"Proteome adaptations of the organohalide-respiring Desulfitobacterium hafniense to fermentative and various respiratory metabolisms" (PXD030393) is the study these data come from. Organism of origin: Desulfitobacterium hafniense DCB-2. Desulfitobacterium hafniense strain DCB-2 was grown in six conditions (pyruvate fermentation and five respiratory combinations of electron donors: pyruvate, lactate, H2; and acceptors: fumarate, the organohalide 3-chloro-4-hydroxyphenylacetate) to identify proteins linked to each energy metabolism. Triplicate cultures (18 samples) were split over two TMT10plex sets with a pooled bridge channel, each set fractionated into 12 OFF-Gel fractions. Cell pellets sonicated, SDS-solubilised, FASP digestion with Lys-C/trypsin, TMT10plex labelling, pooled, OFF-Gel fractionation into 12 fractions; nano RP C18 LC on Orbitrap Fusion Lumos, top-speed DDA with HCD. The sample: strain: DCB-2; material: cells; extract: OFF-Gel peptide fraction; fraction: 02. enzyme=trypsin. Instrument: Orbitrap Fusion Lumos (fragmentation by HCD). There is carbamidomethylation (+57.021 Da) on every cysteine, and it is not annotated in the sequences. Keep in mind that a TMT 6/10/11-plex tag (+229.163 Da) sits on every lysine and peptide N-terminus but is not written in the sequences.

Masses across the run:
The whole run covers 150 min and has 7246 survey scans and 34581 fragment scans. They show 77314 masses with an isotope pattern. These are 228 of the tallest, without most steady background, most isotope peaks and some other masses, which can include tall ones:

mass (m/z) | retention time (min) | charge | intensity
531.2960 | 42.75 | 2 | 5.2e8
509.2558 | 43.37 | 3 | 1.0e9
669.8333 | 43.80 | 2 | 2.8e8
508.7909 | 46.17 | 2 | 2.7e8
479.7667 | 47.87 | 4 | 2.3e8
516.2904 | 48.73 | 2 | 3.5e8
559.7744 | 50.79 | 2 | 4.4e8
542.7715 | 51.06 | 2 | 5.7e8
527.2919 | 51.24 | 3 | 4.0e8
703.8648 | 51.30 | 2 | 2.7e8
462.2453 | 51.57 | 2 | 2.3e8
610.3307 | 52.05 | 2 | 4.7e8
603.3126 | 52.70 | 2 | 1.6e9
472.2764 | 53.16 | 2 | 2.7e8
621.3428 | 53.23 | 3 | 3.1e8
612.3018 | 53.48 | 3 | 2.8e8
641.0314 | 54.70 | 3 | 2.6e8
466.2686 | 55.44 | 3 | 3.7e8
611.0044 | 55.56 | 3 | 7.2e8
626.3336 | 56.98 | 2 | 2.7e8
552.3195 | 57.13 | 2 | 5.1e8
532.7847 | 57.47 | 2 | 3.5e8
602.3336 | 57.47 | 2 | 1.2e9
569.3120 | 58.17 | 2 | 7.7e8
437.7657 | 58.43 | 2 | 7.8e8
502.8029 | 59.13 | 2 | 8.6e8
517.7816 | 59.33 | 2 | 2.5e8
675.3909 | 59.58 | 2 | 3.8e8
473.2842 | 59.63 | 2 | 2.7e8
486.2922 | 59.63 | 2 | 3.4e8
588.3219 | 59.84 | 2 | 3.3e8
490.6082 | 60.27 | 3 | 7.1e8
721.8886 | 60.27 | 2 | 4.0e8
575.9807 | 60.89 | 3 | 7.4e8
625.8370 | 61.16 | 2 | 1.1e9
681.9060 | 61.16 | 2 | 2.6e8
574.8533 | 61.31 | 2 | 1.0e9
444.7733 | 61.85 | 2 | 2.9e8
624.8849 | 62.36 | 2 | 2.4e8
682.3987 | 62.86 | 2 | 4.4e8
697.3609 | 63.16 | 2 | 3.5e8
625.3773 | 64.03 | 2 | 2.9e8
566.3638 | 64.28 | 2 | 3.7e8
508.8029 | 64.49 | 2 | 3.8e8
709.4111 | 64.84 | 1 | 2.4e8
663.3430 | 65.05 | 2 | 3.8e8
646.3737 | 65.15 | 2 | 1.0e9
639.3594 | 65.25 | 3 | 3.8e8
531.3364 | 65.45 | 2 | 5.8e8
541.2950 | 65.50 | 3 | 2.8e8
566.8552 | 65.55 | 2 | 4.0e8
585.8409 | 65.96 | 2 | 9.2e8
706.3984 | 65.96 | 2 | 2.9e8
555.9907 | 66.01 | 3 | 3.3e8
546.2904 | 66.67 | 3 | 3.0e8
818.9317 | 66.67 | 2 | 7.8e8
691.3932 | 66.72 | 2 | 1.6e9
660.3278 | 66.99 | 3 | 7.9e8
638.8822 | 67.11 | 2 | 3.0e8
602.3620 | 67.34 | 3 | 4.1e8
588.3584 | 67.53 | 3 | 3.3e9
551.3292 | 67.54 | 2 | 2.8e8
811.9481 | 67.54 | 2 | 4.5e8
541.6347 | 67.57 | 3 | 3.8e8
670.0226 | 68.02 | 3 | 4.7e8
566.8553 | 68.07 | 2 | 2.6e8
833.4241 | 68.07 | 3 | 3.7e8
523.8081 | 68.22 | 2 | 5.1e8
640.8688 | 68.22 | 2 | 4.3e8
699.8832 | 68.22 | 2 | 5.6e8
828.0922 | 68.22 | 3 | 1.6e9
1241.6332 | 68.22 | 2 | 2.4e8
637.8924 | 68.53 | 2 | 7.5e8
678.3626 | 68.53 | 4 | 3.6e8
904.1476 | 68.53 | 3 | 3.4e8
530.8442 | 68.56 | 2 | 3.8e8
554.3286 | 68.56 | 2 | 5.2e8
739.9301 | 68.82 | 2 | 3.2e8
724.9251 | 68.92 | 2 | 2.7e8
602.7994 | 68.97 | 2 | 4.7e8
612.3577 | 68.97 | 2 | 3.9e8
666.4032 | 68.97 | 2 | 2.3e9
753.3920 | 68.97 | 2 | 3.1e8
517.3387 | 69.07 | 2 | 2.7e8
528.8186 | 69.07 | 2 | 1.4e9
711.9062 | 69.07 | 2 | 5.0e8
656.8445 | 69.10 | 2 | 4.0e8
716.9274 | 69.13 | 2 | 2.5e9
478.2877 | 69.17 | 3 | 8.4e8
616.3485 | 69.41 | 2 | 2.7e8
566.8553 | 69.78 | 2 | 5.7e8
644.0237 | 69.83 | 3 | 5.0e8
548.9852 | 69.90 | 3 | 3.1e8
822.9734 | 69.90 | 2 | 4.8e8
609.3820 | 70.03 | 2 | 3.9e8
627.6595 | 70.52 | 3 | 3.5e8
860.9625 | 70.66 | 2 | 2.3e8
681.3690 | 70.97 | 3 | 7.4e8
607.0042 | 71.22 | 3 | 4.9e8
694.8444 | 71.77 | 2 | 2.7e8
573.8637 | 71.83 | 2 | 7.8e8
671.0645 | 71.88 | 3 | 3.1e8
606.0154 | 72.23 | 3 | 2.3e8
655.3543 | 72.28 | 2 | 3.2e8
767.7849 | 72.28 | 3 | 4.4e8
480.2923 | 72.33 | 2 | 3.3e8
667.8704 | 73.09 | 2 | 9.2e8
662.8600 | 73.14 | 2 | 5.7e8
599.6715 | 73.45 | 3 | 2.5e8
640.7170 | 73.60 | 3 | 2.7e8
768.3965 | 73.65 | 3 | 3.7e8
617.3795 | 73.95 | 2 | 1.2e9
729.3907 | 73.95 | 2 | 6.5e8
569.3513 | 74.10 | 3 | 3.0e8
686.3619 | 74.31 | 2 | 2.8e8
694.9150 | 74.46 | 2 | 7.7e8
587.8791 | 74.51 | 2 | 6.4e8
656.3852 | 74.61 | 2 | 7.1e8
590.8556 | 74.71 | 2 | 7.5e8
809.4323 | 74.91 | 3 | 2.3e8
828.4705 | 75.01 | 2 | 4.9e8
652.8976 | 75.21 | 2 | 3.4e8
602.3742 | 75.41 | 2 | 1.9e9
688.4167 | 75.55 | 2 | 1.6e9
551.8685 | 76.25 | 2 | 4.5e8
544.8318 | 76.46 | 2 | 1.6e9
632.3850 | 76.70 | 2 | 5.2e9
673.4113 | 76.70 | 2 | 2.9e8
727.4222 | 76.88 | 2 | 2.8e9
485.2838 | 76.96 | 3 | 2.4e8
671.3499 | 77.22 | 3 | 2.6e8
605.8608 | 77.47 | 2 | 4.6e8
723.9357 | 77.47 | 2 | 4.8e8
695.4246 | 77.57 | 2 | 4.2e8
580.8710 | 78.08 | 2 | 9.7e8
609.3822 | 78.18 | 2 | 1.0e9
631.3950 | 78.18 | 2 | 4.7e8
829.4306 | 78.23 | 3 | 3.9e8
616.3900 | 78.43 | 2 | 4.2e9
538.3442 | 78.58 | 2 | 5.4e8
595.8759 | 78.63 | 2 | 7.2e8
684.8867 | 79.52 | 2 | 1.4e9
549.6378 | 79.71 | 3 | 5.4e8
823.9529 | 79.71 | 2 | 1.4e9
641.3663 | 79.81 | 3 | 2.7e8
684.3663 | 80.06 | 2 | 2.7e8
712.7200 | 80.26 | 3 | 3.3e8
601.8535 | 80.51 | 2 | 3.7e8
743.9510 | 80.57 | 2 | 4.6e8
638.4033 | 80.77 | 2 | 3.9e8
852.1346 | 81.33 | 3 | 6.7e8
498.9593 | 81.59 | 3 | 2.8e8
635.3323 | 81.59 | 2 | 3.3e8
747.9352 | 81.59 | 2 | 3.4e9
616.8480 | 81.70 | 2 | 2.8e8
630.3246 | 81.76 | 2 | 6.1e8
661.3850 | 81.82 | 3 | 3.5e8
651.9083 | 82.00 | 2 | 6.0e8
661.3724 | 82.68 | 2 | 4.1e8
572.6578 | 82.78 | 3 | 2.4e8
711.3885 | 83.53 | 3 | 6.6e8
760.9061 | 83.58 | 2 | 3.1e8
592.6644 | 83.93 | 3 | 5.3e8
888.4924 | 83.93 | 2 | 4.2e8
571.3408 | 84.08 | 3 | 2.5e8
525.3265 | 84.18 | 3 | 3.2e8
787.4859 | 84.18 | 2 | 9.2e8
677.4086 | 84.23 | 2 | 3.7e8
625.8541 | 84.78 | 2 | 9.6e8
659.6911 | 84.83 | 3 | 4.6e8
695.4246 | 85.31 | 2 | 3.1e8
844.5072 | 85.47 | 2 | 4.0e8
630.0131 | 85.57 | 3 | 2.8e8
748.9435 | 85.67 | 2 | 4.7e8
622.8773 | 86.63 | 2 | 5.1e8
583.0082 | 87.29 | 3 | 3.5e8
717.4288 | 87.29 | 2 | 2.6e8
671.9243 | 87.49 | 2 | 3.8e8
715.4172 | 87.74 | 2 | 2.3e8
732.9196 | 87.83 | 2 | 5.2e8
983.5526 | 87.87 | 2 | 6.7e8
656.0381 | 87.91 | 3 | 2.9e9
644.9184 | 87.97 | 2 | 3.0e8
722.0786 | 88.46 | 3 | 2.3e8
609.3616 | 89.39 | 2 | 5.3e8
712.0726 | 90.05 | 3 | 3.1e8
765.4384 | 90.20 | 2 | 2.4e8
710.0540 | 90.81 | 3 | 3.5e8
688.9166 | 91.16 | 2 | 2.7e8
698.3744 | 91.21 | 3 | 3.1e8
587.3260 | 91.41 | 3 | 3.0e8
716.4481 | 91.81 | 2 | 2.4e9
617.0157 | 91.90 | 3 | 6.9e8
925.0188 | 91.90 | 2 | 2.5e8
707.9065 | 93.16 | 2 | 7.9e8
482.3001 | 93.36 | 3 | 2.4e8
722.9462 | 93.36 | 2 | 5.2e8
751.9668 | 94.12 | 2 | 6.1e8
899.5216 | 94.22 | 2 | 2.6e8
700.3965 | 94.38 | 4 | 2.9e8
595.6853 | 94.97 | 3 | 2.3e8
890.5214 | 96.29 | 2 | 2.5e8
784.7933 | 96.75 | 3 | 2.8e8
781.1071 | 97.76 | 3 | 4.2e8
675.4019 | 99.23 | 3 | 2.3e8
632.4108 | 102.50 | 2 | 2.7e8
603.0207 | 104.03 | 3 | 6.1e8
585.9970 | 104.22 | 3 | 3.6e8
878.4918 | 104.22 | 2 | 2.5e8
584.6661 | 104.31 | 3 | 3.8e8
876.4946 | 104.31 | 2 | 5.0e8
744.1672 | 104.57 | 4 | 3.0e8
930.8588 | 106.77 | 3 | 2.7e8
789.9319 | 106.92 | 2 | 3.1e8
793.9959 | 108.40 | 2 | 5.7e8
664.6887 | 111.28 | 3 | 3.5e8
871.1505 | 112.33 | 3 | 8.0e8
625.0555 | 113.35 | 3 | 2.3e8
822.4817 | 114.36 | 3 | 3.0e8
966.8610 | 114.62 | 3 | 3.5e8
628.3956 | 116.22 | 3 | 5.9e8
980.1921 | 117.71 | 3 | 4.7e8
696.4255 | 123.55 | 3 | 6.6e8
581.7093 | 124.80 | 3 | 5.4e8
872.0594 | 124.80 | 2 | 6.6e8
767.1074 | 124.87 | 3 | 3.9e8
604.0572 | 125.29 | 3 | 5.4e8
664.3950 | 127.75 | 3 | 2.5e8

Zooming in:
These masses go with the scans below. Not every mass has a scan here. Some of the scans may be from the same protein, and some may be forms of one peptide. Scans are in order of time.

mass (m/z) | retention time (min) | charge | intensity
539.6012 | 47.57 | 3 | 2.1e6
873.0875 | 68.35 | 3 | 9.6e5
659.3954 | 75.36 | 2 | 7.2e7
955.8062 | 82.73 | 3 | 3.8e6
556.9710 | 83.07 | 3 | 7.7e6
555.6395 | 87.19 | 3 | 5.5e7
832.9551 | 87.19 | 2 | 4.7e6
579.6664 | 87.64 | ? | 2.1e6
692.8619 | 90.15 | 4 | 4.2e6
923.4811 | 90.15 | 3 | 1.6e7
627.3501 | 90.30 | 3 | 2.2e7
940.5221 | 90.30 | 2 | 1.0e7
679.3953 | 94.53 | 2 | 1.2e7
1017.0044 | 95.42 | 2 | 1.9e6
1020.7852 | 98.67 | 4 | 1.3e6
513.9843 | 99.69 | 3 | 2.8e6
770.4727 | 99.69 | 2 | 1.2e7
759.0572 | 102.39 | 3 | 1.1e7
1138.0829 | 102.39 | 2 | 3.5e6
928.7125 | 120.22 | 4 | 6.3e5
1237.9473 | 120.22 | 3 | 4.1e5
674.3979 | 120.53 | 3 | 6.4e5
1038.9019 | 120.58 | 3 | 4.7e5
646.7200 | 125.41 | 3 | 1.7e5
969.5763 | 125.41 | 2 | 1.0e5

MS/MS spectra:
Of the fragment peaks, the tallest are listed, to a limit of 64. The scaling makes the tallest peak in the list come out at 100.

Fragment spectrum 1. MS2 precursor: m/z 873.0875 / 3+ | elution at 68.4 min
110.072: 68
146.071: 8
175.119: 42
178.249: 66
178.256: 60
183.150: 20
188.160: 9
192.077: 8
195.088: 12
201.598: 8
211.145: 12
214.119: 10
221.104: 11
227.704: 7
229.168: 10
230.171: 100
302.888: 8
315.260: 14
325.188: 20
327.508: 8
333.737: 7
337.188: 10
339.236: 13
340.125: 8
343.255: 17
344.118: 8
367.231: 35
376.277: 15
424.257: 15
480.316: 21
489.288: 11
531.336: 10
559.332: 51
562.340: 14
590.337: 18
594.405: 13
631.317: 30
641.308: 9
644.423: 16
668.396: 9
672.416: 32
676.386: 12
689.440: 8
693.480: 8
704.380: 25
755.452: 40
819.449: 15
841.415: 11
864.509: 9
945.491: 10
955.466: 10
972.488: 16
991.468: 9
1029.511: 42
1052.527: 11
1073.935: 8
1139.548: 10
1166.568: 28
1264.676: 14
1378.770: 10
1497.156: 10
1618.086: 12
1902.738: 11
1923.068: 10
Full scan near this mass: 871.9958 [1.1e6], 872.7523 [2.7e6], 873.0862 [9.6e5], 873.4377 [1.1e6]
Rank 1: ISEIM(ox)HTYDDHGNQVGGNIDR with an M+1 precursor (0.99)
Interpreted peaks: 230.171 -> intact tag; 110.072 -> Imm-H; 559.332 -> b3; 1029.511 -> y10; 175.119 -> y1; 755.452 -> b5-64; 672.416 -> b4; 631.317 -> y6; 1166.568 -> y11; 343.255 -> b1; 644.423 -> a4; 972.488 -> y9; 819.449 -> b5; 315.260 -> a1; 841.415 -> y8-17; 955.466 -> y9-17; 214.119 -> internal VGG; 531.336 -> a3; 641.308 -> y12(2+)

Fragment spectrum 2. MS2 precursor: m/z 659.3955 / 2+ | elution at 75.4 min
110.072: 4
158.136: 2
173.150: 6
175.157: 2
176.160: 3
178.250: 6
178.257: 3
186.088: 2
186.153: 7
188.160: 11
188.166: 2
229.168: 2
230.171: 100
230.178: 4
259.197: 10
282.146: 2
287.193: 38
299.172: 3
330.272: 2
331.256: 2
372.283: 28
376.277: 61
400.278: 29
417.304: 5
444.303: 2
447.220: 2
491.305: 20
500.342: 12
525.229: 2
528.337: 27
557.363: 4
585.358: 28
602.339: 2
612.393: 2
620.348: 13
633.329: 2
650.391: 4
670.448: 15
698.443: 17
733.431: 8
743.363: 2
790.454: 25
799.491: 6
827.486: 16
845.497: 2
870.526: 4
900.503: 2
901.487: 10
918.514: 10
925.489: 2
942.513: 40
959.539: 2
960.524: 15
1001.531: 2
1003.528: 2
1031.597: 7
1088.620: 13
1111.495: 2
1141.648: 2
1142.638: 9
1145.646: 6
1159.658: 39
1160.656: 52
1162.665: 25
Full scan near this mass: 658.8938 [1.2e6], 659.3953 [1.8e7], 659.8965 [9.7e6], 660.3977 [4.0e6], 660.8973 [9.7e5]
Rank 1: GLQGLEDK (0.99)
Interpreted peaks: 230.171 -> intact tag; 376.277 -> y1; 942.513 -> b7; 287.193 -> b1; 400.278 -> b2; 372.283 -> a2; 585.358 -> b4; 528.337 -> b3; 790.454 -> y5; 491.305 -> y2; 698.443 -> b5; 827.486 -> b6; 670.448 -> a5; 620.348 -> y3; 500.342 -> a3; 918.514 -> y6; 259.197 -> a1; 901.487 -> y6-17; 733.431 -> y4; 1031.597 -> y7; 799.491 -> a6; 650.391 -> precursor-18(2+); 557.363 -> a4; 299.172 -> internal LQG; 900.503 -> y6-18; 602.339 -> y3-18; 925.489 -> b7-17; 186.088 -> internal QG

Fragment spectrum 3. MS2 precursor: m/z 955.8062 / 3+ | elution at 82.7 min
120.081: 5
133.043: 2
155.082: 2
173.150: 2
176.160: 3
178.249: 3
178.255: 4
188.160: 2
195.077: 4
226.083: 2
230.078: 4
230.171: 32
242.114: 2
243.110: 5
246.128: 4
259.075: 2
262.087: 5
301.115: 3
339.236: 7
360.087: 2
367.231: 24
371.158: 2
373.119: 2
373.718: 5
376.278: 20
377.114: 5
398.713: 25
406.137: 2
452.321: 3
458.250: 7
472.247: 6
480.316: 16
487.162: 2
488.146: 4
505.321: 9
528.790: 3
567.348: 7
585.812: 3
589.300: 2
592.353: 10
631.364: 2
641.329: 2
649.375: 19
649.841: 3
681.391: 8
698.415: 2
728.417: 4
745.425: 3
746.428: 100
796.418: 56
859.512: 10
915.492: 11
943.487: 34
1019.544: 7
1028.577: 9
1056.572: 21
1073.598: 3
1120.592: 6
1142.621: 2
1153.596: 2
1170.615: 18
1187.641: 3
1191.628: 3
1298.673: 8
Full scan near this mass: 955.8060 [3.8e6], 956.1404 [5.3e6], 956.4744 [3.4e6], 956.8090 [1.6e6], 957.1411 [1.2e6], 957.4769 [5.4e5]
Rank 1: HLSNDFLNQM(ox)NDATCLPGSEK (0.99)
Interpreted peaks: 746.428 -> y5; 796.418 -> b5; 943.487 -> b6; 230.171 -> intact tag; 398.713 -> b5(2+); 367.231 -> b1; 1056.572 -> b7; 376.278 -> y1; 649.375 -> y4; 1170.615 -> b8; 480.316 -> b2; 915.492 -> a6; 859.512 -> y6; 592.353 -> y3; 1028.577 -> a7; 505.321 -> y2; 681.391 -> b4; 1298.673 -> b9; 567.348 -> b3; 1019.544 -> y7; 339.236 -> a1; 472.247 -> b6(2+); 1120.592 -> y8; 120.081 -> Imm-F; 373.718 -> y5(2+); 243.110 -> internal NQ; 262.087 -> internal M(ox)N; 377.114 -> internal M(ox)ND; 728.417 -> y5-18; 230.078 -> internal ND; 585.812 -> b8(2+); 452.321 -> a2; 528.790 -> b7(2+); 1191.628 -> y9; 301.115 -> internal NDA; 649.841 -> b9(2+); 133.043 -> Imm-C(cam); 242.114 -> internal PGS; 155.082 -> internal PG; 641.329 -> b9-17(2+); 1153.596 -> b8-17; 1142.621 -> a8; 371.158 -> internal PGSE; 631.364 -> y4-18

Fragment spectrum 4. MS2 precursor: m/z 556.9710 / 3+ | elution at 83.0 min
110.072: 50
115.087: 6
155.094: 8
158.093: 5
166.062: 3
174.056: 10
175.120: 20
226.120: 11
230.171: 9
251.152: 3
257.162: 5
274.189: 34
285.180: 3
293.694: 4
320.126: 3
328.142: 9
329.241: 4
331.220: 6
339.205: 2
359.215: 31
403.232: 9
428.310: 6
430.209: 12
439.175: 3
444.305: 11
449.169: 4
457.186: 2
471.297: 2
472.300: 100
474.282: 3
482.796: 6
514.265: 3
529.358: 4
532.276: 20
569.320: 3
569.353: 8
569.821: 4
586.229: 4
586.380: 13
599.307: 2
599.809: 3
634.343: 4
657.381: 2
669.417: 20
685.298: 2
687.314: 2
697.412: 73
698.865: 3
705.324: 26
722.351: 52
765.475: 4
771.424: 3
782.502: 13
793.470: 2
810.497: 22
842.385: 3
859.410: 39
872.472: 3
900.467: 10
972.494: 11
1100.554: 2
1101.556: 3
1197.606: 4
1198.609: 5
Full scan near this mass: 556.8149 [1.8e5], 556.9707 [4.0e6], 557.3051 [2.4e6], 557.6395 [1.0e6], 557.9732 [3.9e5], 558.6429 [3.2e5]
Rank 1: ELPQIHW(kyn)EEVR (0.90)
Interpreted peaks: 472.300 -> b2; 697.412 -> b4; 722.351 -> y5; 110.072 -> Imm-H; 859.410 -> y6; 274.189 -> y2; 359.215 -> b1; 705.324 -> y5-17; 810.497 -> b5; 669.417 -> a4; 175.120 -> y1; 532.276 -> y4; 782.502 -> a5; 430.209 -> y6(2+); 444.305 -> a2; 972.494 -> y7; 226.120 -> internal PQ; 328.142 -> internal HW(kyn); 403.232 -> y3; 230.171 -> intact tag; 569.353 -> b3; 331.220 -> a1; 257.162 -> y2-17; 158.093 -> y1-17; 1198.609 -> y9 13C; 1197.606 -> y9; 569.821 -> b7(2+) 13C; 449.169 -> internal W(kyn)EE; 586.229 -> internal HW(kyn)EE; 439.175 -> internal HW(kyn)E-18; 1101.556 -> y8 13C; 474.282 -> b6(2+); 514.265 -> y4-18; 569.320 -> b7(2+); 320.126 -> internal W(kyn)E; 251.152 -> internal IH; 842.385 -> y6-17; 1100.554 -> y8; 793.470 -> b5-17; 457.186 -> internal HW(kyn)E; 339.205 -> internal LPQ; 599.307 -> y9(2+)

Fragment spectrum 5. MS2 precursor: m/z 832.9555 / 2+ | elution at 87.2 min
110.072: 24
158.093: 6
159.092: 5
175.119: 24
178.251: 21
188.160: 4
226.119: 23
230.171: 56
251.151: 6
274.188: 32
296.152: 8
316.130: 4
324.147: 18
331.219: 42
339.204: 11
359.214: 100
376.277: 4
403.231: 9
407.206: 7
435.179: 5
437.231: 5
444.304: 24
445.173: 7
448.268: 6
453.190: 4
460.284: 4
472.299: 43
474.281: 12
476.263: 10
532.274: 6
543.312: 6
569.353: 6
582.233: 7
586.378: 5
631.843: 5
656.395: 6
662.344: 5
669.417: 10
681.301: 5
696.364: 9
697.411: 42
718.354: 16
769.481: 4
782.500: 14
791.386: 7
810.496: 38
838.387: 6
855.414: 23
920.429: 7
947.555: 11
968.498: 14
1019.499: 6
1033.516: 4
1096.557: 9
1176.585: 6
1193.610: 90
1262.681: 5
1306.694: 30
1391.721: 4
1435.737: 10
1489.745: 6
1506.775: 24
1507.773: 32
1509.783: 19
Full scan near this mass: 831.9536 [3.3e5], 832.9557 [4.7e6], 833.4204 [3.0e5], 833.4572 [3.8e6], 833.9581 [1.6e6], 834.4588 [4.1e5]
Against scan 4, this peptide measures about 3.99 Da lighter. Recurring here: that scan's b3, b4, b5, b6(2+), y1, y2, y3 and y4. Moved by the same mass: scan 4's y5 to 718.354, y6 to 855.414, y7 to 968.498, y8 to 1096.557, y9 to 1193.610.
Rank 1: ELPQIHWEEVR (0.99)
Interpreted peaks: 359.214 -> b1; 1193.610 -> y9; 230.171 -> intact tag; 472.299 -> b2; 331.219 -> a1; 697.411 -> b4; 810.496 -> b5; 274.188 -> y2; 1306.694 -> y10; 110.072 -> Imm-H; 444.304 -> a2; 175.119 -> y1; 855.414 -> y6; 226.119 -> internal PQ; 324.147 -> internal HW; 718.354 -> y5; 782.500 -> a5; 968.498 -> y7; 474.281 -> b6(2+); 339.204 -> internal LPQ; 947.555 -> b6; 476.263 -> internal PQIH; 669.417 -> a4; 403.231 -> y3; 696.364 -> b9(2+); 1096.557 -> y8; 296.152 -> internal HW-28; 791.386 -> internal PQIHWE; 582.233 -> internal HWEE; 445.173 -> internal WEE; 838.387 -> y6-17; 569.353 -> b3; 251.151 -> internal IH; 532.274 -> y4; 1176.585 -> y9-17; 158.093 -> y1-17; 662.344 -> internal PQIHW; 631.843 -> b8(2+); 435.179 -> internal HWE-18; 159.092 -> Imm-W; 1262.681 -> b8; 437.231 -> internal IHW; 316.130 -> internal WE; 1391.721 -> b9; 453.190 -> internal HWE

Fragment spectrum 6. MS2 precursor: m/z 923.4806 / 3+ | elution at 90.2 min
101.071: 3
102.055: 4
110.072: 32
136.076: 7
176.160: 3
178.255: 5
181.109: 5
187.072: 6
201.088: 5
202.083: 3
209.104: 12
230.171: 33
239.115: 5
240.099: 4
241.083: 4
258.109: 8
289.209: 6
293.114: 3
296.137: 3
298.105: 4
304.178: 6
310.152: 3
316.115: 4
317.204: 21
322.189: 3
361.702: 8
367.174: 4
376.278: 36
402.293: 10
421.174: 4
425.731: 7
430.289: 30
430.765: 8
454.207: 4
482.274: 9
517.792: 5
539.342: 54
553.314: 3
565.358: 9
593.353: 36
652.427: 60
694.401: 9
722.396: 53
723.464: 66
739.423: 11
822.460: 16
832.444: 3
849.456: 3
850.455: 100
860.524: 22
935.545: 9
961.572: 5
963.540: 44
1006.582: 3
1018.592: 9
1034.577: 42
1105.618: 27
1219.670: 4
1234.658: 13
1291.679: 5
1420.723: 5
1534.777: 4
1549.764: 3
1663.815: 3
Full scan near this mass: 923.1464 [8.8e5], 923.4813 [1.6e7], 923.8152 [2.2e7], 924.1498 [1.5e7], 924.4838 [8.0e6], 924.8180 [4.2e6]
Rank 1: SLYEQLAAEGEENSGTHALYK (0.99)
Interpreted peaks: 850.455 -> b5; 723.464 -> y4; 652.427 -> y3; 539.342 -> y2; 722.396 -> b4; 963.540 -> b6; 1034.577 -> b7; 593.353 -> b3; 376.278 -> y1; 230.171 -> intact tag; 110.072 -> Imm-H; 430.289 -> b2; 1105.618 -> b8; 860.524 -> y5; 317.204 -> b1; 822.460 -> a5; 1234.658 -> b9; 209.104 -> internal HA; 402.293 -> a2; 694.401 -> a4; 935.545 -> a6; 1018.592 -> y7; 565.358 -> a3; 258.109 -> internal EQ; 430.765 -> y5(2+); 136.076 -> Imm-Y; 289.209 -> a1; 187.072 -> internal EG; 181.109 -> internal HA-28; 961.572 -> y6; 239.115 -> internal TH; 1291.679 -> b10; 1420.723 -> b11; 201.088 -> internal AE; 1219.670 -> y9; 240.099 -> internal EQ-18; 102.055 -> Imm-E; 298.105 -> internal EGE-18; 367.174 -> internal GTHA; 421.174 -> internal YEQ; 316.115 -> internal EGE; 1534.777 -> y12; 322.189 -> internal HAL; 310.152 -> internal THA; 293.114 -> internal YE; 296.137 -> internal GTH; 1006.582 -> a7; 1549.764 -> b12; 832.444 -> b5-18; 101.071 -> Imm-Q; 553.314 -> y8(2+); 1663.815 -> b13; 202.083 -> internal NS

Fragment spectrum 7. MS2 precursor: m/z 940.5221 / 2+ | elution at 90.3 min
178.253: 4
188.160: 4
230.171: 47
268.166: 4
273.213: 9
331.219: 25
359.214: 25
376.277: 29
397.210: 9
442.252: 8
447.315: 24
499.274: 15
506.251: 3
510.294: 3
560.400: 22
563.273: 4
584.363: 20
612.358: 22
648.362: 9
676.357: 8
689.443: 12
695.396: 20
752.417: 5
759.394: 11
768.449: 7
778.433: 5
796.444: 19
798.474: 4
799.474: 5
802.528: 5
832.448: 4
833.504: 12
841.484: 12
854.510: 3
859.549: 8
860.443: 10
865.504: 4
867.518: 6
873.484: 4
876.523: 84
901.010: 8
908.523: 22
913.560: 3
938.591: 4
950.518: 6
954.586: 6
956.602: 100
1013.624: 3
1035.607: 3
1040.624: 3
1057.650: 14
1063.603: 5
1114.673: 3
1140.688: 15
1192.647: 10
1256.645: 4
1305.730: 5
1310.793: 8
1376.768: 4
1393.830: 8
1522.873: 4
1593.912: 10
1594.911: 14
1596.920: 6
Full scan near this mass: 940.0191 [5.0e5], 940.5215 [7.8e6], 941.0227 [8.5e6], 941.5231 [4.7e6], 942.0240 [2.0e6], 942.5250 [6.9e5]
Rank 1: EM(ox)GLM(ox)TPGLELAK (0.99)
Interpreted peaks: 956.602 -> y7; 230.171 -> intact tag; 376.277 -> y1; 359.214 -> b1; 331.219 -> a1; 447.315 -> y2; 612.358 -> b4-64; 908.523 -> precursor-64(2+); 560.400 -> y3; 499.274 -> b3-64; 1140.688 -> y9-64; 1057.650 -> y8; 689.443 -> y4; 759.394 -> b5-64; 860.443 -> b6-64; 648.362 -> a4; 397.210 -> internal PGLE; 676.357 -> b4; 1310.793 -> y11-64; 859.549 -> y6; 442.252 -> b2-64; 802.528 -> y5; 752.417 -> y12-18(2+); 1256.645 -> b10-64; 268.166 -> internal PGL; 563.273 -> b3; 938.591 -> y7-18; 510.294 -> internal PGLEL; 506.251 -> b2; 1040.624 -> y8-17

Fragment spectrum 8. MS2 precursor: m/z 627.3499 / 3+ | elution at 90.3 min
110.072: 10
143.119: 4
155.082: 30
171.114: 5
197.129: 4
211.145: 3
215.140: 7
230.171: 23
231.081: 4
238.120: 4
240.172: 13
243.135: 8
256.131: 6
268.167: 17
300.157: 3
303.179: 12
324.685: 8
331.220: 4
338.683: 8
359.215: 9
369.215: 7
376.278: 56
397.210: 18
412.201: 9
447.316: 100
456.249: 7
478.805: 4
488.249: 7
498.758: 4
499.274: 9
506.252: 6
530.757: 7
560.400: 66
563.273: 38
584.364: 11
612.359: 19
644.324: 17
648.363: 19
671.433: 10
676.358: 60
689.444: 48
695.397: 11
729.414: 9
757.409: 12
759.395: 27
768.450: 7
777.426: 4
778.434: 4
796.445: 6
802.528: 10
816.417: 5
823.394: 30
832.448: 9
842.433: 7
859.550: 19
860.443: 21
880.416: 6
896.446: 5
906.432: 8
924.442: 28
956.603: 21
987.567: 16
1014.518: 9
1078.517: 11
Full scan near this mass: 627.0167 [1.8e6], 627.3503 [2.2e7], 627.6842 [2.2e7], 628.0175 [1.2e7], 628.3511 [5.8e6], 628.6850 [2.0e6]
Same neutral mass as scan 7, in a different charge state and at about the same time. Shared peaks include that scan's b4, y1, y2, y3, y4, y5, y6 and y7.
Rank 1: EM(ox)GLM(ox)TPGLELAK (0.99)
Interpreted peaks: 447.316 -> y2; 560.400 -> y3; 676.358 -> b4; 376.278 -> y1; 689.444 -> y4; 563.273 -> b3; 155.082 -> internal PG; 823.394 -> b5; 924.442 -> b6; 759.395 -> b5-64; 230.171 -> intact tag; 956.603 -> y7; 860.443 -> b6-64; 612.359 -> b4-64; 859.550 -> y6; 648.363 -> a4; 397.210 -> internal PGLE; 268.167 -> internal PGL; 1078.517 -> b8; 671.433 -> y4-18; 802.528 -> y5; 499.274 -> b3-64; 359.215 -> b1; 1014.518 -> b8-64; 243.135 -> internal LE; 906.432 -> b6-18; 369.215 -> internal TPGL; 215.140 -> internal LE-28; 256.131 -> internal TPG; 506.252 -> b2; 896.446 -> a6; 171.114 -> internal GL; 478.805 -> y7(2+); 143.119 -> internal GL-28; 331.220 -> a1; 238.120 -> internal TPG-18; 300.157 -> internal GLE

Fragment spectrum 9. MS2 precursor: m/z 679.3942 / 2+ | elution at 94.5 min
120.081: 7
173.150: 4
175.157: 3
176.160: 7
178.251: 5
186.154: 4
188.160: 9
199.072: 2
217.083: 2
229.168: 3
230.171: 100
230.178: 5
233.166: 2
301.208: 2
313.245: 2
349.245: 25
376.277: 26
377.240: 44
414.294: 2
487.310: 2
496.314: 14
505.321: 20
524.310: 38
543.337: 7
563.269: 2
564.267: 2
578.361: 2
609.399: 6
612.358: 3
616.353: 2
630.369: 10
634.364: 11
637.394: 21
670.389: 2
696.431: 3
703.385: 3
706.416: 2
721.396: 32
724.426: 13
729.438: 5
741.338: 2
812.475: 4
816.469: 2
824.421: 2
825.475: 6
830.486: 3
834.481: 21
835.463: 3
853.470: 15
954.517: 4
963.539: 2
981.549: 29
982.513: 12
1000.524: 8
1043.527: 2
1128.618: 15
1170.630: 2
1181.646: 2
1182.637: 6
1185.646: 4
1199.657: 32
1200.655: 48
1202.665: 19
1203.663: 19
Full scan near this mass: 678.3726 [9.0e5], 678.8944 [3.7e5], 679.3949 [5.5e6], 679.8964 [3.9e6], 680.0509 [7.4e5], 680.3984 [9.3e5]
Rank 1: FFLSEEK (0.99)
Interpreted peaks: 230.171 -> intact tag; 377.240 -> b1; 524.310 -> b2; 721.396 -> y4; 981.549 -> y6; 376.277 -> y1; 349.245 -> a1; 834.481 -> y5; 637.394 -> b3; 505.321 -> y2; 853.470 -> b5; 496.314 -> a2; 724.426 -> b4; 982.513 -> b6; 634.364 -> y3; 120.081 -> Imm-F; 609.399 -> a3; 825.475 -> a5; 954.517 -> a6; 835.463 -> b5-18; 703.385 -> y4-18; 696.431 -> a4; 706.416 -> b4-18; 670.389 -> precursor-18(2+); 963.539 -> y6-18; 487.310 -> y2-18; 199.072 -> internal SE-18; 616.353 -> y3-18; 217.083 -> internal SE; 816.469 -> y5-18

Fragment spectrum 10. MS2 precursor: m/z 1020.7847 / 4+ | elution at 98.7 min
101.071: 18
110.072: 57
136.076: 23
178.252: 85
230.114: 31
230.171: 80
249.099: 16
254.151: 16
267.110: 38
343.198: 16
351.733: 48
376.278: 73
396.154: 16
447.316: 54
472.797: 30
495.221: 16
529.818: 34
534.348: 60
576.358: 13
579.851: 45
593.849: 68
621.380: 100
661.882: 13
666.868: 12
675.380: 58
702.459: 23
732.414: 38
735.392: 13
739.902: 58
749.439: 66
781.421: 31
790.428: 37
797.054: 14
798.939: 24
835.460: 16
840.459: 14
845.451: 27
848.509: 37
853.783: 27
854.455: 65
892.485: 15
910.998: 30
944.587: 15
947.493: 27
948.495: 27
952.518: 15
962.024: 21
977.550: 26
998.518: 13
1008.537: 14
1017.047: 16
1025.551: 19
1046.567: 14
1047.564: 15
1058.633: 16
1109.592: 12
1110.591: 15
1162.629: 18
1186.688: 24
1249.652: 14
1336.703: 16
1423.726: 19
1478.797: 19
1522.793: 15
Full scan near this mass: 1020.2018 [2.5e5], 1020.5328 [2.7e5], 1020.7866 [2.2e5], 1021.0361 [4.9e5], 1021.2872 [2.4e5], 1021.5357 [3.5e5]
Rank 1: KDIENQYETQITQIEHEVSSSGQEVQSSAK (0.99)
Interpreted peaks: 621.380 -> y4; 230.171 -> intact tag; 376.278 -> y1; 593.849 -> b6(2+); 749.439 -> y5; 854.455 -> b10(2+); 534.348 -> y3; 739.902 -> b8(2+); 675.380 -> b7(2+); 110.072 -> Imm-H; 447.316 -> y2; 351.733 -> b2(2+); 267.110 -> internal EH; 732.414 -> y5-17; 848.509 -> y6; 790.428 -> b9(2+); 529.818 -> b5(2+); 781.421 -> b9-18(2+); 230.114 -> internal TQ; 910.998 -> b11(2+); 472.797 -> b4(2+); 845.451 -> b10-18(2+); 977.550 -> y7; 1186.688 -> b6; 702.459 -> b2; 136.076 -> Imm-Y; 1423.726 -> y12; 1025.551 -> b13(2+); 1478.797 -> b8; 1162.629 -> y9; 101.071 -> Imm-Q; 1017.047 -> b13-17(2+); 1336.703 -> y11; 495.221 -> internal EHEV; 343.198 -> internal TQI; 1058.633 -> b5; 249.099 -> internal EH-18; 396.154 -> internal EHE; 952.518 -> b12-18(2+); 944.587 -> b4; 1522.793 -> y13; 666.868 -> b7-17(2+)

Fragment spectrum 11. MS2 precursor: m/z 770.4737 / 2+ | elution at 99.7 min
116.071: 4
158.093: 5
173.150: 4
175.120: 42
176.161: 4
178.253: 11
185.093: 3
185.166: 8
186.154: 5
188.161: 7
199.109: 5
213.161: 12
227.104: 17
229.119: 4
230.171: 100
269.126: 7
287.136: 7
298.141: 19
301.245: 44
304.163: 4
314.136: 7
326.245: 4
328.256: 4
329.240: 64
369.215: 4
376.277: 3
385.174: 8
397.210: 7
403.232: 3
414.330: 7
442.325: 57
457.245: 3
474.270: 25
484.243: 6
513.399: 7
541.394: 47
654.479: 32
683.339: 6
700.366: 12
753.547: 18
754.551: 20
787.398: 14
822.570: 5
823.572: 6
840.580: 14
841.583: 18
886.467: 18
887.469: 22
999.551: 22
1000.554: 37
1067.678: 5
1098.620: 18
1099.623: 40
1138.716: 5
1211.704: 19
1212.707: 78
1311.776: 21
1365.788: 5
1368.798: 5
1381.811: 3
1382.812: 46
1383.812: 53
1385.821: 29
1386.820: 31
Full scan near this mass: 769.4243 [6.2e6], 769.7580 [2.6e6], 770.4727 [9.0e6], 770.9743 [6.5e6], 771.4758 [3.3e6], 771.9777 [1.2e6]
Rank 1: VLVIVSPEAVER (0.99)
Interpreted peaks: 230.171 -> intact tag; 329.240 -> b1; 442.325 -> b2; 541.394 -> b3; 301.245 -> a1; 175.120 -> y1; 654.479 -> b4; 474.270 -> y4; 999.551 -> y9; 298.141 -> internal PEA; 1211.704 -> y11; 886.467 -> y8; 1098.620 -> y10; 753.547 -> b5; 227.104 -> internal PE; 787.398 -> y7; 840.580 -> b6; 213.161 -> internal LV; 700.366 -> y6; 385.174 -> internal SPEA; 185.166 -> internal LV-28; 287.136 -> y2-17; 314.136 -> internal SPE; 397.210 -> internal PEAV; 414.330 -> a2; 513.399 -> a3; 683.339 -> y6-17; 822.570 -> b6-18; 199.109 -> internal PE-28; 158.093 -> y1-17; 304.163 -> y2; 229.119 -> internal VE; 326.245 -> internal LVI; 185.093 -> internal SP; 403.232 -> y3; 457.245 -> y4-17

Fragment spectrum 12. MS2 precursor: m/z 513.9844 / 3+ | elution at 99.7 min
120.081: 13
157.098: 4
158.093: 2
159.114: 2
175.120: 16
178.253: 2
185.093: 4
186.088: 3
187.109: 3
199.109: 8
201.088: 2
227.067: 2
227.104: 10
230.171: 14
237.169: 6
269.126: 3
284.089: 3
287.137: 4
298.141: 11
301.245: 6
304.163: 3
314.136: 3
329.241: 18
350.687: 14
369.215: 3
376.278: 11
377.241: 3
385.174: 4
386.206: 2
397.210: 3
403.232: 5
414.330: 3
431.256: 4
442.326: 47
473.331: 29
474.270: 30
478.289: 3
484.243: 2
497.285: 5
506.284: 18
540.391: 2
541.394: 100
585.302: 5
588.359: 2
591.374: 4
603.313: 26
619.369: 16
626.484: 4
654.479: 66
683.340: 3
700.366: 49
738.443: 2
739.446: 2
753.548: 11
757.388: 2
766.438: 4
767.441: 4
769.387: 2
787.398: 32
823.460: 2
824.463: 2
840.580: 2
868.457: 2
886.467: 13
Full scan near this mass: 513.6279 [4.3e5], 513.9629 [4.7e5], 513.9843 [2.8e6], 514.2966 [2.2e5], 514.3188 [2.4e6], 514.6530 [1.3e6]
The same neutral mass as scan 11, in a different charge state and at about the same time. The peaks in common include scan 11's b6, y1, y2, y3, y4, y6, y7 and y8.
Rank 1: VLVIVSPEAVER (0.99)
Interpreted peaks: 541.394 -> b3; 654.479 -> b4; 700.366 -> y6; 442.326 -> b2; 787.398 -> y7; 474.270 -> y4; 603.313 -> y5; 329.241 -> b1; 175.120 -> y1; 230.171 -> intact tag; 350.687 -> y6(2+); 886.467 -> y8; 753.548 -> b5; 298.141 -> internal PEA; 227.104 -> internal PE; 199.109 -> internal PE-28; 301.245 -> a1; 403.232 -> y3; 585.302 -> y5-18; 287.137 -> y2-17; 157.098 -> internal SP-28; 185.093 -> internal SP; 626.484 -> a4; 385.174 -> internal SPEA; 397.210 -> internal PEAV; 304.163 -> y2; 314.136 -> internal SPE; 414.330 -> a2; 683.340 -> y6-17; 187.109 -> internal VS; 840.580 -> b6; 769.387 -> y7-18; 386.206 -> y3-17; 158.093 -> y1-17; 868.457 -> y8-18; 201.088 -> internal EA; 159.114 -> internal VS-28

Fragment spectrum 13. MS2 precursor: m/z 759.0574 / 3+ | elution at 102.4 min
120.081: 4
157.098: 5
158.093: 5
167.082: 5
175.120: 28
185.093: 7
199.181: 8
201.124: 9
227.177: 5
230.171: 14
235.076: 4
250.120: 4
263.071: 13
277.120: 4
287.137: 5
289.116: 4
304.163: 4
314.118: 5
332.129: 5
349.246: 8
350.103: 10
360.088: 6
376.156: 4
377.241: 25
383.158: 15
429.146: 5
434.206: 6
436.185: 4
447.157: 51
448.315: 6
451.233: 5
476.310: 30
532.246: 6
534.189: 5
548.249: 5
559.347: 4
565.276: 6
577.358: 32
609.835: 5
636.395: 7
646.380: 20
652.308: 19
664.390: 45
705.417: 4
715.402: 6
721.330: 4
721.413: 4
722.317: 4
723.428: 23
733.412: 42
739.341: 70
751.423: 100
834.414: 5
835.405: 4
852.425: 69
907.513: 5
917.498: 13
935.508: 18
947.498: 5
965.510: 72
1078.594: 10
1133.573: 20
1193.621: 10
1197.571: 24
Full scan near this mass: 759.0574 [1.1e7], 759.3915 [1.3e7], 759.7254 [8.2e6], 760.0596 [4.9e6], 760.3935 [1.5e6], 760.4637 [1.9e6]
Rank 1: FVTSSPSM(ox)DILISSNFER (0.99)
Interpreted peaks: 751.423 -> b5; 965.510 -> y8; 739.341 -> y6; 852.425 -> y7; 447.157 -> internal PSM(ox)D; 664.390 -> b4; 733.412 -> b5-18; 577.358 -> b3; 476.310 -> b2; 175.120 -> y1; 377.241 -> b1; 1197.571 -> b9; 723.428 -> a5; 646.380 -> b4-18; 1133.573 -> b9-64; 652.308 -> y5; 935.508 -> b7; 230.171 -> intact tag; 917.498 -> b7-18; 263.071 -> internal M(ox)D; 1193.621 -> y10; 350.103 -> internal SM(ox)D; 1078.594 -> y9; 201.124 -> internal VT; 349.246 -> a1; 199.181 -> internal IL-28; 636.395 -> a4; 185.093 -> internal SP; 434.206 -> y3-17; 565.276 -> y4; 448.315 -> a2; 287.137 -> y2-17; 157.098 -> internal SP-28; 548.249 -> y4-17; 332.129 -> internal PSM(ox); 834.414 -> y7-18; 314.118 -> internal PSM(ox)-18; 158.093 -> y1-17; 947.498 -> y8-18; 907.513 -> a7; 167.082 -> internal SP-18; 227.177 -> internal IL; 451.233 -> y3; 559.347 -> b3-18; 289.116 -> internal SSN; 436.185 -> internal SSNF; 304.163 -> y2; 277.120 -> internal FE; 120.081 -> Imm-F; 235.076 -> internal SM(ox); 721.330 -> y6-18; 376.156 -> internal M(ox)DI; 722.317 -> y6-17; 835.405 -> y7-17

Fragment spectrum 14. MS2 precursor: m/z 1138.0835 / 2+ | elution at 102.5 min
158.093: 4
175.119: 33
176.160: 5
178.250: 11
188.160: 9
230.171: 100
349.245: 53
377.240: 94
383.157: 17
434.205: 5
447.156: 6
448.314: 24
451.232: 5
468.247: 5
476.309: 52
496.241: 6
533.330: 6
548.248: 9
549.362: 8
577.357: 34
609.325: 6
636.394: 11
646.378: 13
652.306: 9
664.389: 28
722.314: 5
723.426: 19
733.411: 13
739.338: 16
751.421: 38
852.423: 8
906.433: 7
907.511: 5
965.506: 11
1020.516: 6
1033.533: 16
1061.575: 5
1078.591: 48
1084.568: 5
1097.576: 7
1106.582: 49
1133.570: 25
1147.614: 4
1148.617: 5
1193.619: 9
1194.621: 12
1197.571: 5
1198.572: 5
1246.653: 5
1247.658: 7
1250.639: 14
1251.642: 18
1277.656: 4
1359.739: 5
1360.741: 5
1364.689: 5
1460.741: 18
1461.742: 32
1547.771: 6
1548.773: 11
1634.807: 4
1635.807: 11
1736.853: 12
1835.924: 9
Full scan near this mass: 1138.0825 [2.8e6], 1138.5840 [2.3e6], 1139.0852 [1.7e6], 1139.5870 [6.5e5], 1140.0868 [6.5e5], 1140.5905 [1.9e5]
Same neutral mass as scan 13, at another charge and at about the same time. Shared peaks include that scan's y1, y3, y5, y6, y7, y8, y9 and y10.
Rank 1: FVTSSPSM(ox)DILISSNFER (0.90) / FVTSSP(ox)SMDILISSNFER (0.10)
The fragments leave the site open.
Interpreted peaks (first sequence): 230.171 -> intact tag; 377.240 -> b1; 349.245 -> a1; 476.309 -> b2; 1078.591 -> y9; 751.421 -> b5; 577.357 -> b3; 175.119 -> y1; 1461.742 -> y13-64 13C; 664.389 -> b4; 1133.570 -> b9-64; 448.314 -> a2; 723.426 -> a5; 1460.741 -> y13-64; 739.338 -> y6; 646.378 -> b4-18; 733.411 -> b5-18; 1194.621 -> y10 13C; 965.506 -> y8; 1548.773 -> y14-64 13C; 636.394 -> a4; 548.248 -> y4-17; 1193.619 -> y10; 652.306 -> y5; 852.423 -> y7; 549.362 -> a3; 1247.658 -> b10-64 13C; 447.156 -> internal PSM(ox)D; 1547.771 -> y14-64; 1360.741 -> b11-64 13C; 1246.653 -> b10-64; 1359.739 -> b11-64; 451.232 -> y3; 434.205 -> y3-17; 722.314 -> y6-17; 1061.575 -> y9-17; 1198.572 -> b9 13C; 1197.571 -> b9; 1634.807 -> y15-64; 158.093 -> y1-17

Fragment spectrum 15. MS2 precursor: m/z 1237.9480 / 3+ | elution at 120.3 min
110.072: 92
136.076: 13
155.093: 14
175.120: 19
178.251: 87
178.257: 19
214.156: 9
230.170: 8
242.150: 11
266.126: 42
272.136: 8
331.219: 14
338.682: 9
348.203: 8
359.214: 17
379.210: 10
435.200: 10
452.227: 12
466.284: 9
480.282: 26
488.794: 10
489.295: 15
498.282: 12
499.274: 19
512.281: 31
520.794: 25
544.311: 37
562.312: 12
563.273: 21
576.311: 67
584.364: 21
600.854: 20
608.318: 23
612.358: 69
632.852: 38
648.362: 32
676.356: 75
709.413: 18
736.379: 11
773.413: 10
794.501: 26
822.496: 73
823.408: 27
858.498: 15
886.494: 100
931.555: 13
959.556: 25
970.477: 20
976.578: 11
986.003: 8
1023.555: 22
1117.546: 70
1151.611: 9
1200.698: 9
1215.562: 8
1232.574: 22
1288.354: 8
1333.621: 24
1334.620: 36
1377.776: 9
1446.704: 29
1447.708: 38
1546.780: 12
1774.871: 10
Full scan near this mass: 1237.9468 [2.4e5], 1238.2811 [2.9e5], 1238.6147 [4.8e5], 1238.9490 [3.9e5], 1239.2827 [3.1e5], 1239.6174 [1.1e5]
Rank 1: EM(ox)GLPIHQLICASNENNVLTDFFSQGVYNR (0.99)
Interpreted peaks: 886.494 -> b6; 110.072 -> Imm-H; 676.356 -> b4; 822.496 -> b6-64; 1117.546 -> y9; 612.358 -> b4-64; 576.311 -> b8(2+); 266.126 -> internal HQ; 1447.708 -> y12 13C; 632.852 -> b9(2+); 1334.620 -> y11 13C; 648.362 -> a4; 512.281 -> b7(2+); 1446.704 -> y12; 823.408 -> y7; 959.556 -> b7-64; 1333.621 -> y11; 608.318 -> y5; 1023.555 -> b7; 1232.574 -> y10; 563.273 -> b3; 970.477 -> y8; 499.274 -> b3-64; 175.120 -> y1; 709.413 -> b5-64; 359.214 -> b1; 858.498 -> a6; 331.219 -> a1; 136.076 -> Imm-Y; 452.227 -> y3; 736.379 -> y6; 242.150 -> internal QL; 773.413 -> b5; 435.200 -> y3-17; 379.210 -> internal IHQ; 1377.776 -> b10; 1151.611 -> b8; 214.156 -> internal QL-28; 1200.698 -> b9-64; 348.203 -> internal PIH; 272.136 -> y2-17; 230.170 -> intact tag

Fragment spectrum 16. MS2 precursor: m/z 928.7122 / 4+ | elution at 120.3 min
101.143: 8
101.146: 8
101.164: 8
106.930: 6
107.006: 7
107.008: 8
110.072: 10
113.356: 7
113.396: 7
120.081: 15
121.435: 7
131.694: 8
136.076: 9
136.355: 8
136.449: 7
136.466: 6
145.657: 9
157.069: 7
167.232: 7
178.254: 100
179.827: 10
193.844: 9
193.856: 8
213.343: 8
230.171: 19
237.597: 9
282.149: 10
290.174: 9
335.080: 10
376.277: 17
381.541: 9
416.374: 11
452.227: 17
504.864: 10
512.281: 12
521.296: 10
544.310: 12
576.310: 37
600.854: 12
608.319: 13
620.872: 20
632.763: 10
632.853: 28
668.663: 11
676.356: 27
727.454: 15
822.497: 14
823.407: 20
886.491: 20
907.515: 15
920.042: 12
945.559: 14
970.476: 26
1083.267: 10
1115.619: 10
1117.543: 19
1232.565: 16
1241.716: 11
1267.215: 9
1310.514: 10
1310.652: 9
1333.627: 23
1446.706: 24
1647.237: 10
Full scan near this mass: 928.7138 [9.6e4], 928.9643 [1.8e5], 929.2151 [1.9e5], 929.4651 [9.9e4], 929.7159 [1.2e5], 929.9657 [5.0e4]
The same neutral mass as scan 15, in a different charge state and at about the same time. Recurring here: scan 15's y3, y5, y7, y8, y9, y10, y11 and y12.
Rank 1: EM(ox)GLPIHQLICASNENNVLTDFFSQGVYNR (0.90)
Interpreted peaks: 576.310 -> b8(2+); 632.853 -> b9(2+); 676.356 -> b4; 970.476 -> y8; 1446.706 -> y12; 1333.627 -> y11; 886.491 -> b6; 823.407 -> y7; 1117.543 -> y9; 230.171 -> intact tag; 452.227 -> y3; 1232.565 -> y10; 120.081 -> Imm-F; 822.497 -> b6-64; 608.319 -> y5; 512.281 -> b7(2+); 110.072 -> Imm-H; 136.076 -> Imm-Y

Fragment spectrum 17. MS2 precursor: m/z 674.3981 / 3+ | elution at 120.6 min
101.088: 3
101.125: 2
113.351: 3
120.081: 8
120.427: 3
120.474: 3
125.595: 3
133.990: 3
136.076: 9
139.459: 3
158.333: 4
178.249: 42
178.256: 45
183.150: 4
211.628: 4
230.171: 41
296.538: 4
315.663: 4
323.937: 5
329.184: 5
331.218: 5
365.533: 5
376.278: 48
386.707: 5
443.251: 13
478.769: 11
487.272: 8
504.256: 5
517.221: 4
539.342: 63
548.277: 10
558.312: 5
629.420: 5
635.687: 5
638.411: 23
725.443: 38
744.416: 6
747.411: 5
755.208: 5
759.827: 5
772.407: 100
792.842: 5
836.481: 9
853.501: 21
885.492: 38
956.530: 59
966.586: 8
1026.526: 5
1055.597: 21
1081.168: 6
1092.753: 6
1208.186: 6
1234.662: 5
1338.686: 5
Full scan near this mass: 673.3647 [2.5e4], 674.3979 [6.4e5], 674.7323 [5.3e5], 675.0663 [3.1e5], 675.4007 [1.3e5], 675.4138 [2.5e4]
Rank 1: AGEADVLAVIQSVYK (0.99)
Interpreted peaks: 772.407 -> b6; 539.342 -> y2; 956.530 -> b8; 376.278 -> y1; 230.171 -> intact tag; 885.492 -> b7; 725.443 -> y4; 638.411 -> y3; 1055.597 -> b9; 853.501 -> y5; 836.481 -> y5-17; 136.076 -> Imm-Y; 487.272 -> b3; 966.586 -> y6; 744.416 -> a6; 329.184 -> internal IQS; 558.312 -> b4

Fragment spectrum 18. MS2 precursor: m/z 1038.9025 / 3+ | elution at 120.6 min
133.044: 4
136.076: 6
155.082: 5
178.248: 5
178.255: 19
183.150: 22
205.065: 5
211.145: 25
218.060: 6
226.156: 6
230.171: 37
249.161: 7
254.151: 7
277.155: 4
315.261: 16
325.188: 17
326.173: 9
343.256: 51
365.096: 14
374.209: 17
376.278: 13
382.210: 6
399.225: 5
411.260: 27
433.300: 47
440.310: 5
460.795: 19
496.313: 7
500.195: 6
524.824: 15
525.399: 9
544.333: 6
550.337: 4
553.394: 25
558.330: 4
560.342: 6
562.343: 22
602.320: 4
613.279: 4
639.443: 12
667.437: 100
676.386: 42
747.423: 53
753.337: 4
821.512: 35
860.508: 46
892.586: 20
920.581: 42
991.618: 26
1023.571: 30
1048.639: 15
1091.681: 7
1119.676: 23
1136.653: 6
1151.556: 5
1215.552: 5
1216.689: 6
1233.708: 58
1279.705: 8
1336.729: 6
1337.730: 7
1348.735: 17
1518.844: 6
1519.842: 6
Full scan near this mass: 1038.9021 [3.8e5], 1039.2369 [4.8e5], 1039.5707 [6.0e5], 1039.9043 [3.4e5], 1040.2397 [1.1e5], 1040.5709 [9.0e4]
Rank 1: LPLNPGVAGACGM(ox)LGLDPLYLANEGK (0.99)
Interpreted peaks: 667.437 -> b4; 1233.708 -> y9; 747.423 -> y5; 343.256 -> b1; 433.300 -> y2; 860.508 -> y6; 676.386 -> y4; 920.581 -> b7; 230.171 -> intact tag; 821.512 -> b6; 1023.571 -> y7; 991.618 -> b8; 211.145 -> internal PL; 553.394 -> b3; 1119.676 -> b10; 183.150 -> internal PL-28; 562.343 -> y3; 892.586 -> a7; 325.188 -> internal PLN; 374.209 -> internal PLY; 1348.735 -> y10; 315.261 -> a1; 1048.639 -> b9; 365.096 -> internal CGM(ox); 376.278 -> y1; 639.443 -> a4; 525.399 -> a3; 326.173 -> internal LDP; 1279.705 -> b11; 254.151 -> internal PGV; 1091.681 -> a10; 249.161 -> internal LY-28; 1337.730 -> b12 13C; 1336.729 -> b12; 1519.842 -> y12 13C; 544.333 -> y3-18; 218.060 -> internal CG; 136.076 -> Imm-Y; 382.210 -> internal LNPG; 1518.844 -> y12; 1136.653 -> y8; 1216.689 -> y9-17; 205.065 -> internal GM(ox); 399.225 -> internal LGLD; 440.310 -> b2; 155.082 -> internal PG; 133.044 -> Imm-C(cam); 558.330 -> internal PLYLA; 277.155 -> internal LY

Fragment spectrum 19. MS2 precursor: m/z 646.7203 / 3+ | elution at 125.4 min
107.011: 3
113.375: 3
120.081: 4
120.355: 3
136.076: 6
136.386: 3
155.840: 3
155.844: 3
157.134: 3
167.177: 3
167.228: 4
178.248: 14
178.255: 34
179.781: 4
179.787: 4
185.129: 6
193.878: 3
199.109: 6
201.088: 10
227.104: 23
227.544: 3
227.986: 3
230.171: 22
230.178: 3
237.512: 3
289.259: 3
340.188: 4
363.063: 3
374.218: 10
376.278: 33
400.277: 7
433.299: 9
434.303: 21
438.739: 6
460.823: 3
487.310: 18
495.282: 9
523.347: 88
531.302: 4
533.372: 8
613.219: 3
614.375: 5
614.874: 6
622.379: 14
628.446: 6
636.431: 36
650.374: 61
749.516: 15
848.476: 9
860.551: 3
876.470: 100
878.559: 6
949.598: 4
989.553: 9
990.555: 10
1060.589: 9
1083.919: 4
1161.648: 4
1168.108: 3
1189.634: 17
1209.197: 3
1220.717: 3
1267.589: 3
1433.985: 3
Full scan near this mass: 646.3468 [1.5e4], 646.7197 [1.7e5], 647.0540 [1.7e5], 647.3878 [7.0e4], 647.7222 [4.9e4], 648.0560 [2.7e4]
Rank 1: GISYPELAQ(deam)LIFK (0.99)
Interpreted peaks: 876.470 -> b6; 523.347 -> y2; 650.374 -> b4; 636.431 -> y3; 376.278 -> y1; 227.104 -> internal PE; 230.171 -> intact tag; 487.310 -> b3; 1189.634 -> b9; 749.516 -> y4; 622.379 -> a4; 990.555 -> b7 13C; 201.088 -> internal AQ(deam); 989.553 -> b7; 1060.589 -> b8; 848.476 -> a6; 400.277 -> b2; 136.076 -> Imm-Y; 185.129 -> internal LA; 878.559 -> y5; 199.109 -> internal PE-28; 949.598 -> y6; 1161.648 -> a9; 340.188 -> internal PEL; 120.081 -> Imm-F; 157.134 -> internal LA-28

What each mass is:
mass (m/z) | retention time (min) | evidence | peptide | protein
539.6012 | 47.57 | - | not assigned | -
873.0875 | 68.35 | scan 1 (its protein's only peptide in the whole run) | ISEIM(ox)HTYDDHGNQVGGNIDR with an M+1 precursor | Phosphodiester glycosidase domain-containing protein (B8FX84) (rests on one peptide)
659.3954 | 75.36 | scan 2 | GLQGLEDK | Threonine synthase (B8G015)
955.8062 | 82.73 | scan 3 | HLSNDFLNQM(ox)NDATCLPGSEK | Hydrogenase expression/formation protein HypE (B8FQW3)
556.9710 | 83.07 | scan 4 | ELPQIHW(kyn)EEVR | Threonine synthase (B8G015)
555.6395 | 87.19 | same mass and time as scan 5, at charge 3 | ELPQIHWEEVR | Threonine synthase (B8G015)
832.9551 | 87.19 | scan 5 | ELPQIHWEEVR | Threonine synthase (B8G015)
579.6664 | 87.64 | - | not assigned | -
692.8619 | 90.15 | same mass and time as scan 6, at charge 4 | SLYEQLAAEGEENSGTHALYK | 6-phosphogluconate dehydrogenase NAD-binding (B8G256)
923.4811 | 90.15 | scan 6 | SLYEQLAAEGEENSGTHALYK | 6-phosphogluconate dehydrogenase NAD-binding (B8G256)
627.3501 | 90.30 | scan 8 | EM(ox)GLM(ox)TPGLELAK | 6-phosphogluconate dehydrogenase NAD-binding (B8G256)
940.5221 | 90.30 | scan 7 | EM(ox)GLM(ox)TPGLELAK | 6-phosphogluconate dehydrogenase NAD-binding (B8G256)
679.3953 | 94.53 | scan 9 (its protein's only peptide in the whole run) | FFLSEEK | Phosphodiester glycosidase domain-containing protein (B8FX84) (rests on one peptide)
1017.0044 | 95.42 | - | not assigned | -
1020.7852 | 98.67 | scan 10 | KDIENQYETQITQIEHEVSSSGQEVQSSAK | KRT9 of Homo sapiens (or a close relative), a contaminant
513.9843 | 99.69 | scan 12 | VLVIVSPEAVER | Hydrogenase expression/formation protein HypE (B8FQW3)
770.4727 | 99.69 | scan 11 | VLVIVSPEAVER | Hydrogenase expression/formation protein HypE (B8FQW3)
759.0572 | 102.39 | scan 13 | FVTSSPSM(ox)DILISSNFER | Threonine synthase (B8G015)
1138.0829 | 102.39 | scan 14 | FVTSSPSM(ox)DILISSNFER (site uncertain) | Threonine synthase (B8G015)
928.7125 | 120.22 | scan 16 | EM(ox)GLPIHQLICASNENNVLTDFFSQGVYNR | Threonine synthase (B8G015)
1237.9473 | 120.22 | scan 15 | EM(ox)GLPIHQLICASNENNVLTDFFSQGVYNR | Threonine synthase (B8G015)
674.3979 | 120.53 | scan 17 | AGEADVLAVIQSVYK | Threonine synthase (B8G015)
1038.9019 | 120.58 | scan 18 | LPLNPGVAGACGM(ox)LGLDPLYLANEGK | Hydrogenase expression/formation protein HypE (B8FQW3)
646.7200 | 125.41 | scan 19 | GISYPELAQ(deam)LIFK | Threonine synthase (B8G015)
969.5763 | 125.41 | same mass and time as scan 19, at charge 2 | GISYPELAQ(deam)LIFK | Threonine synthase (B8G015)

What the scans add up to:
- Scans 1 and 9: 2 peptides of Phosphodiester glycosidase domain-containing protein (Dhaf_2779, B8FX84). These scans cover residues 59-86 of its 322 residues.
- Scans 2, 4, 5, 13, 14, 15, 16, 17 and 19: 6 peptides of Threonine synthase (Dhaf_3053, B8G015). These scans cover residues 34-57, 276-305, 310-327, 372-386 and 462-469 of its 494 residues.
- Scans 3, 11, 12 and 18: 3 peptides of Hydrogenase expression/formation protein HypE (Dhaf_3633, B8FQW3). These scans cover residues 26-46 and 241-278 of its 330 residues.
- Scans 6, 7 and 8: 2 peptides of 6-phosphogluconate dehydrogenase NAD-binding (Dhaf_1318, B8G256). These scans cover residues 254-287 of its 291 residues.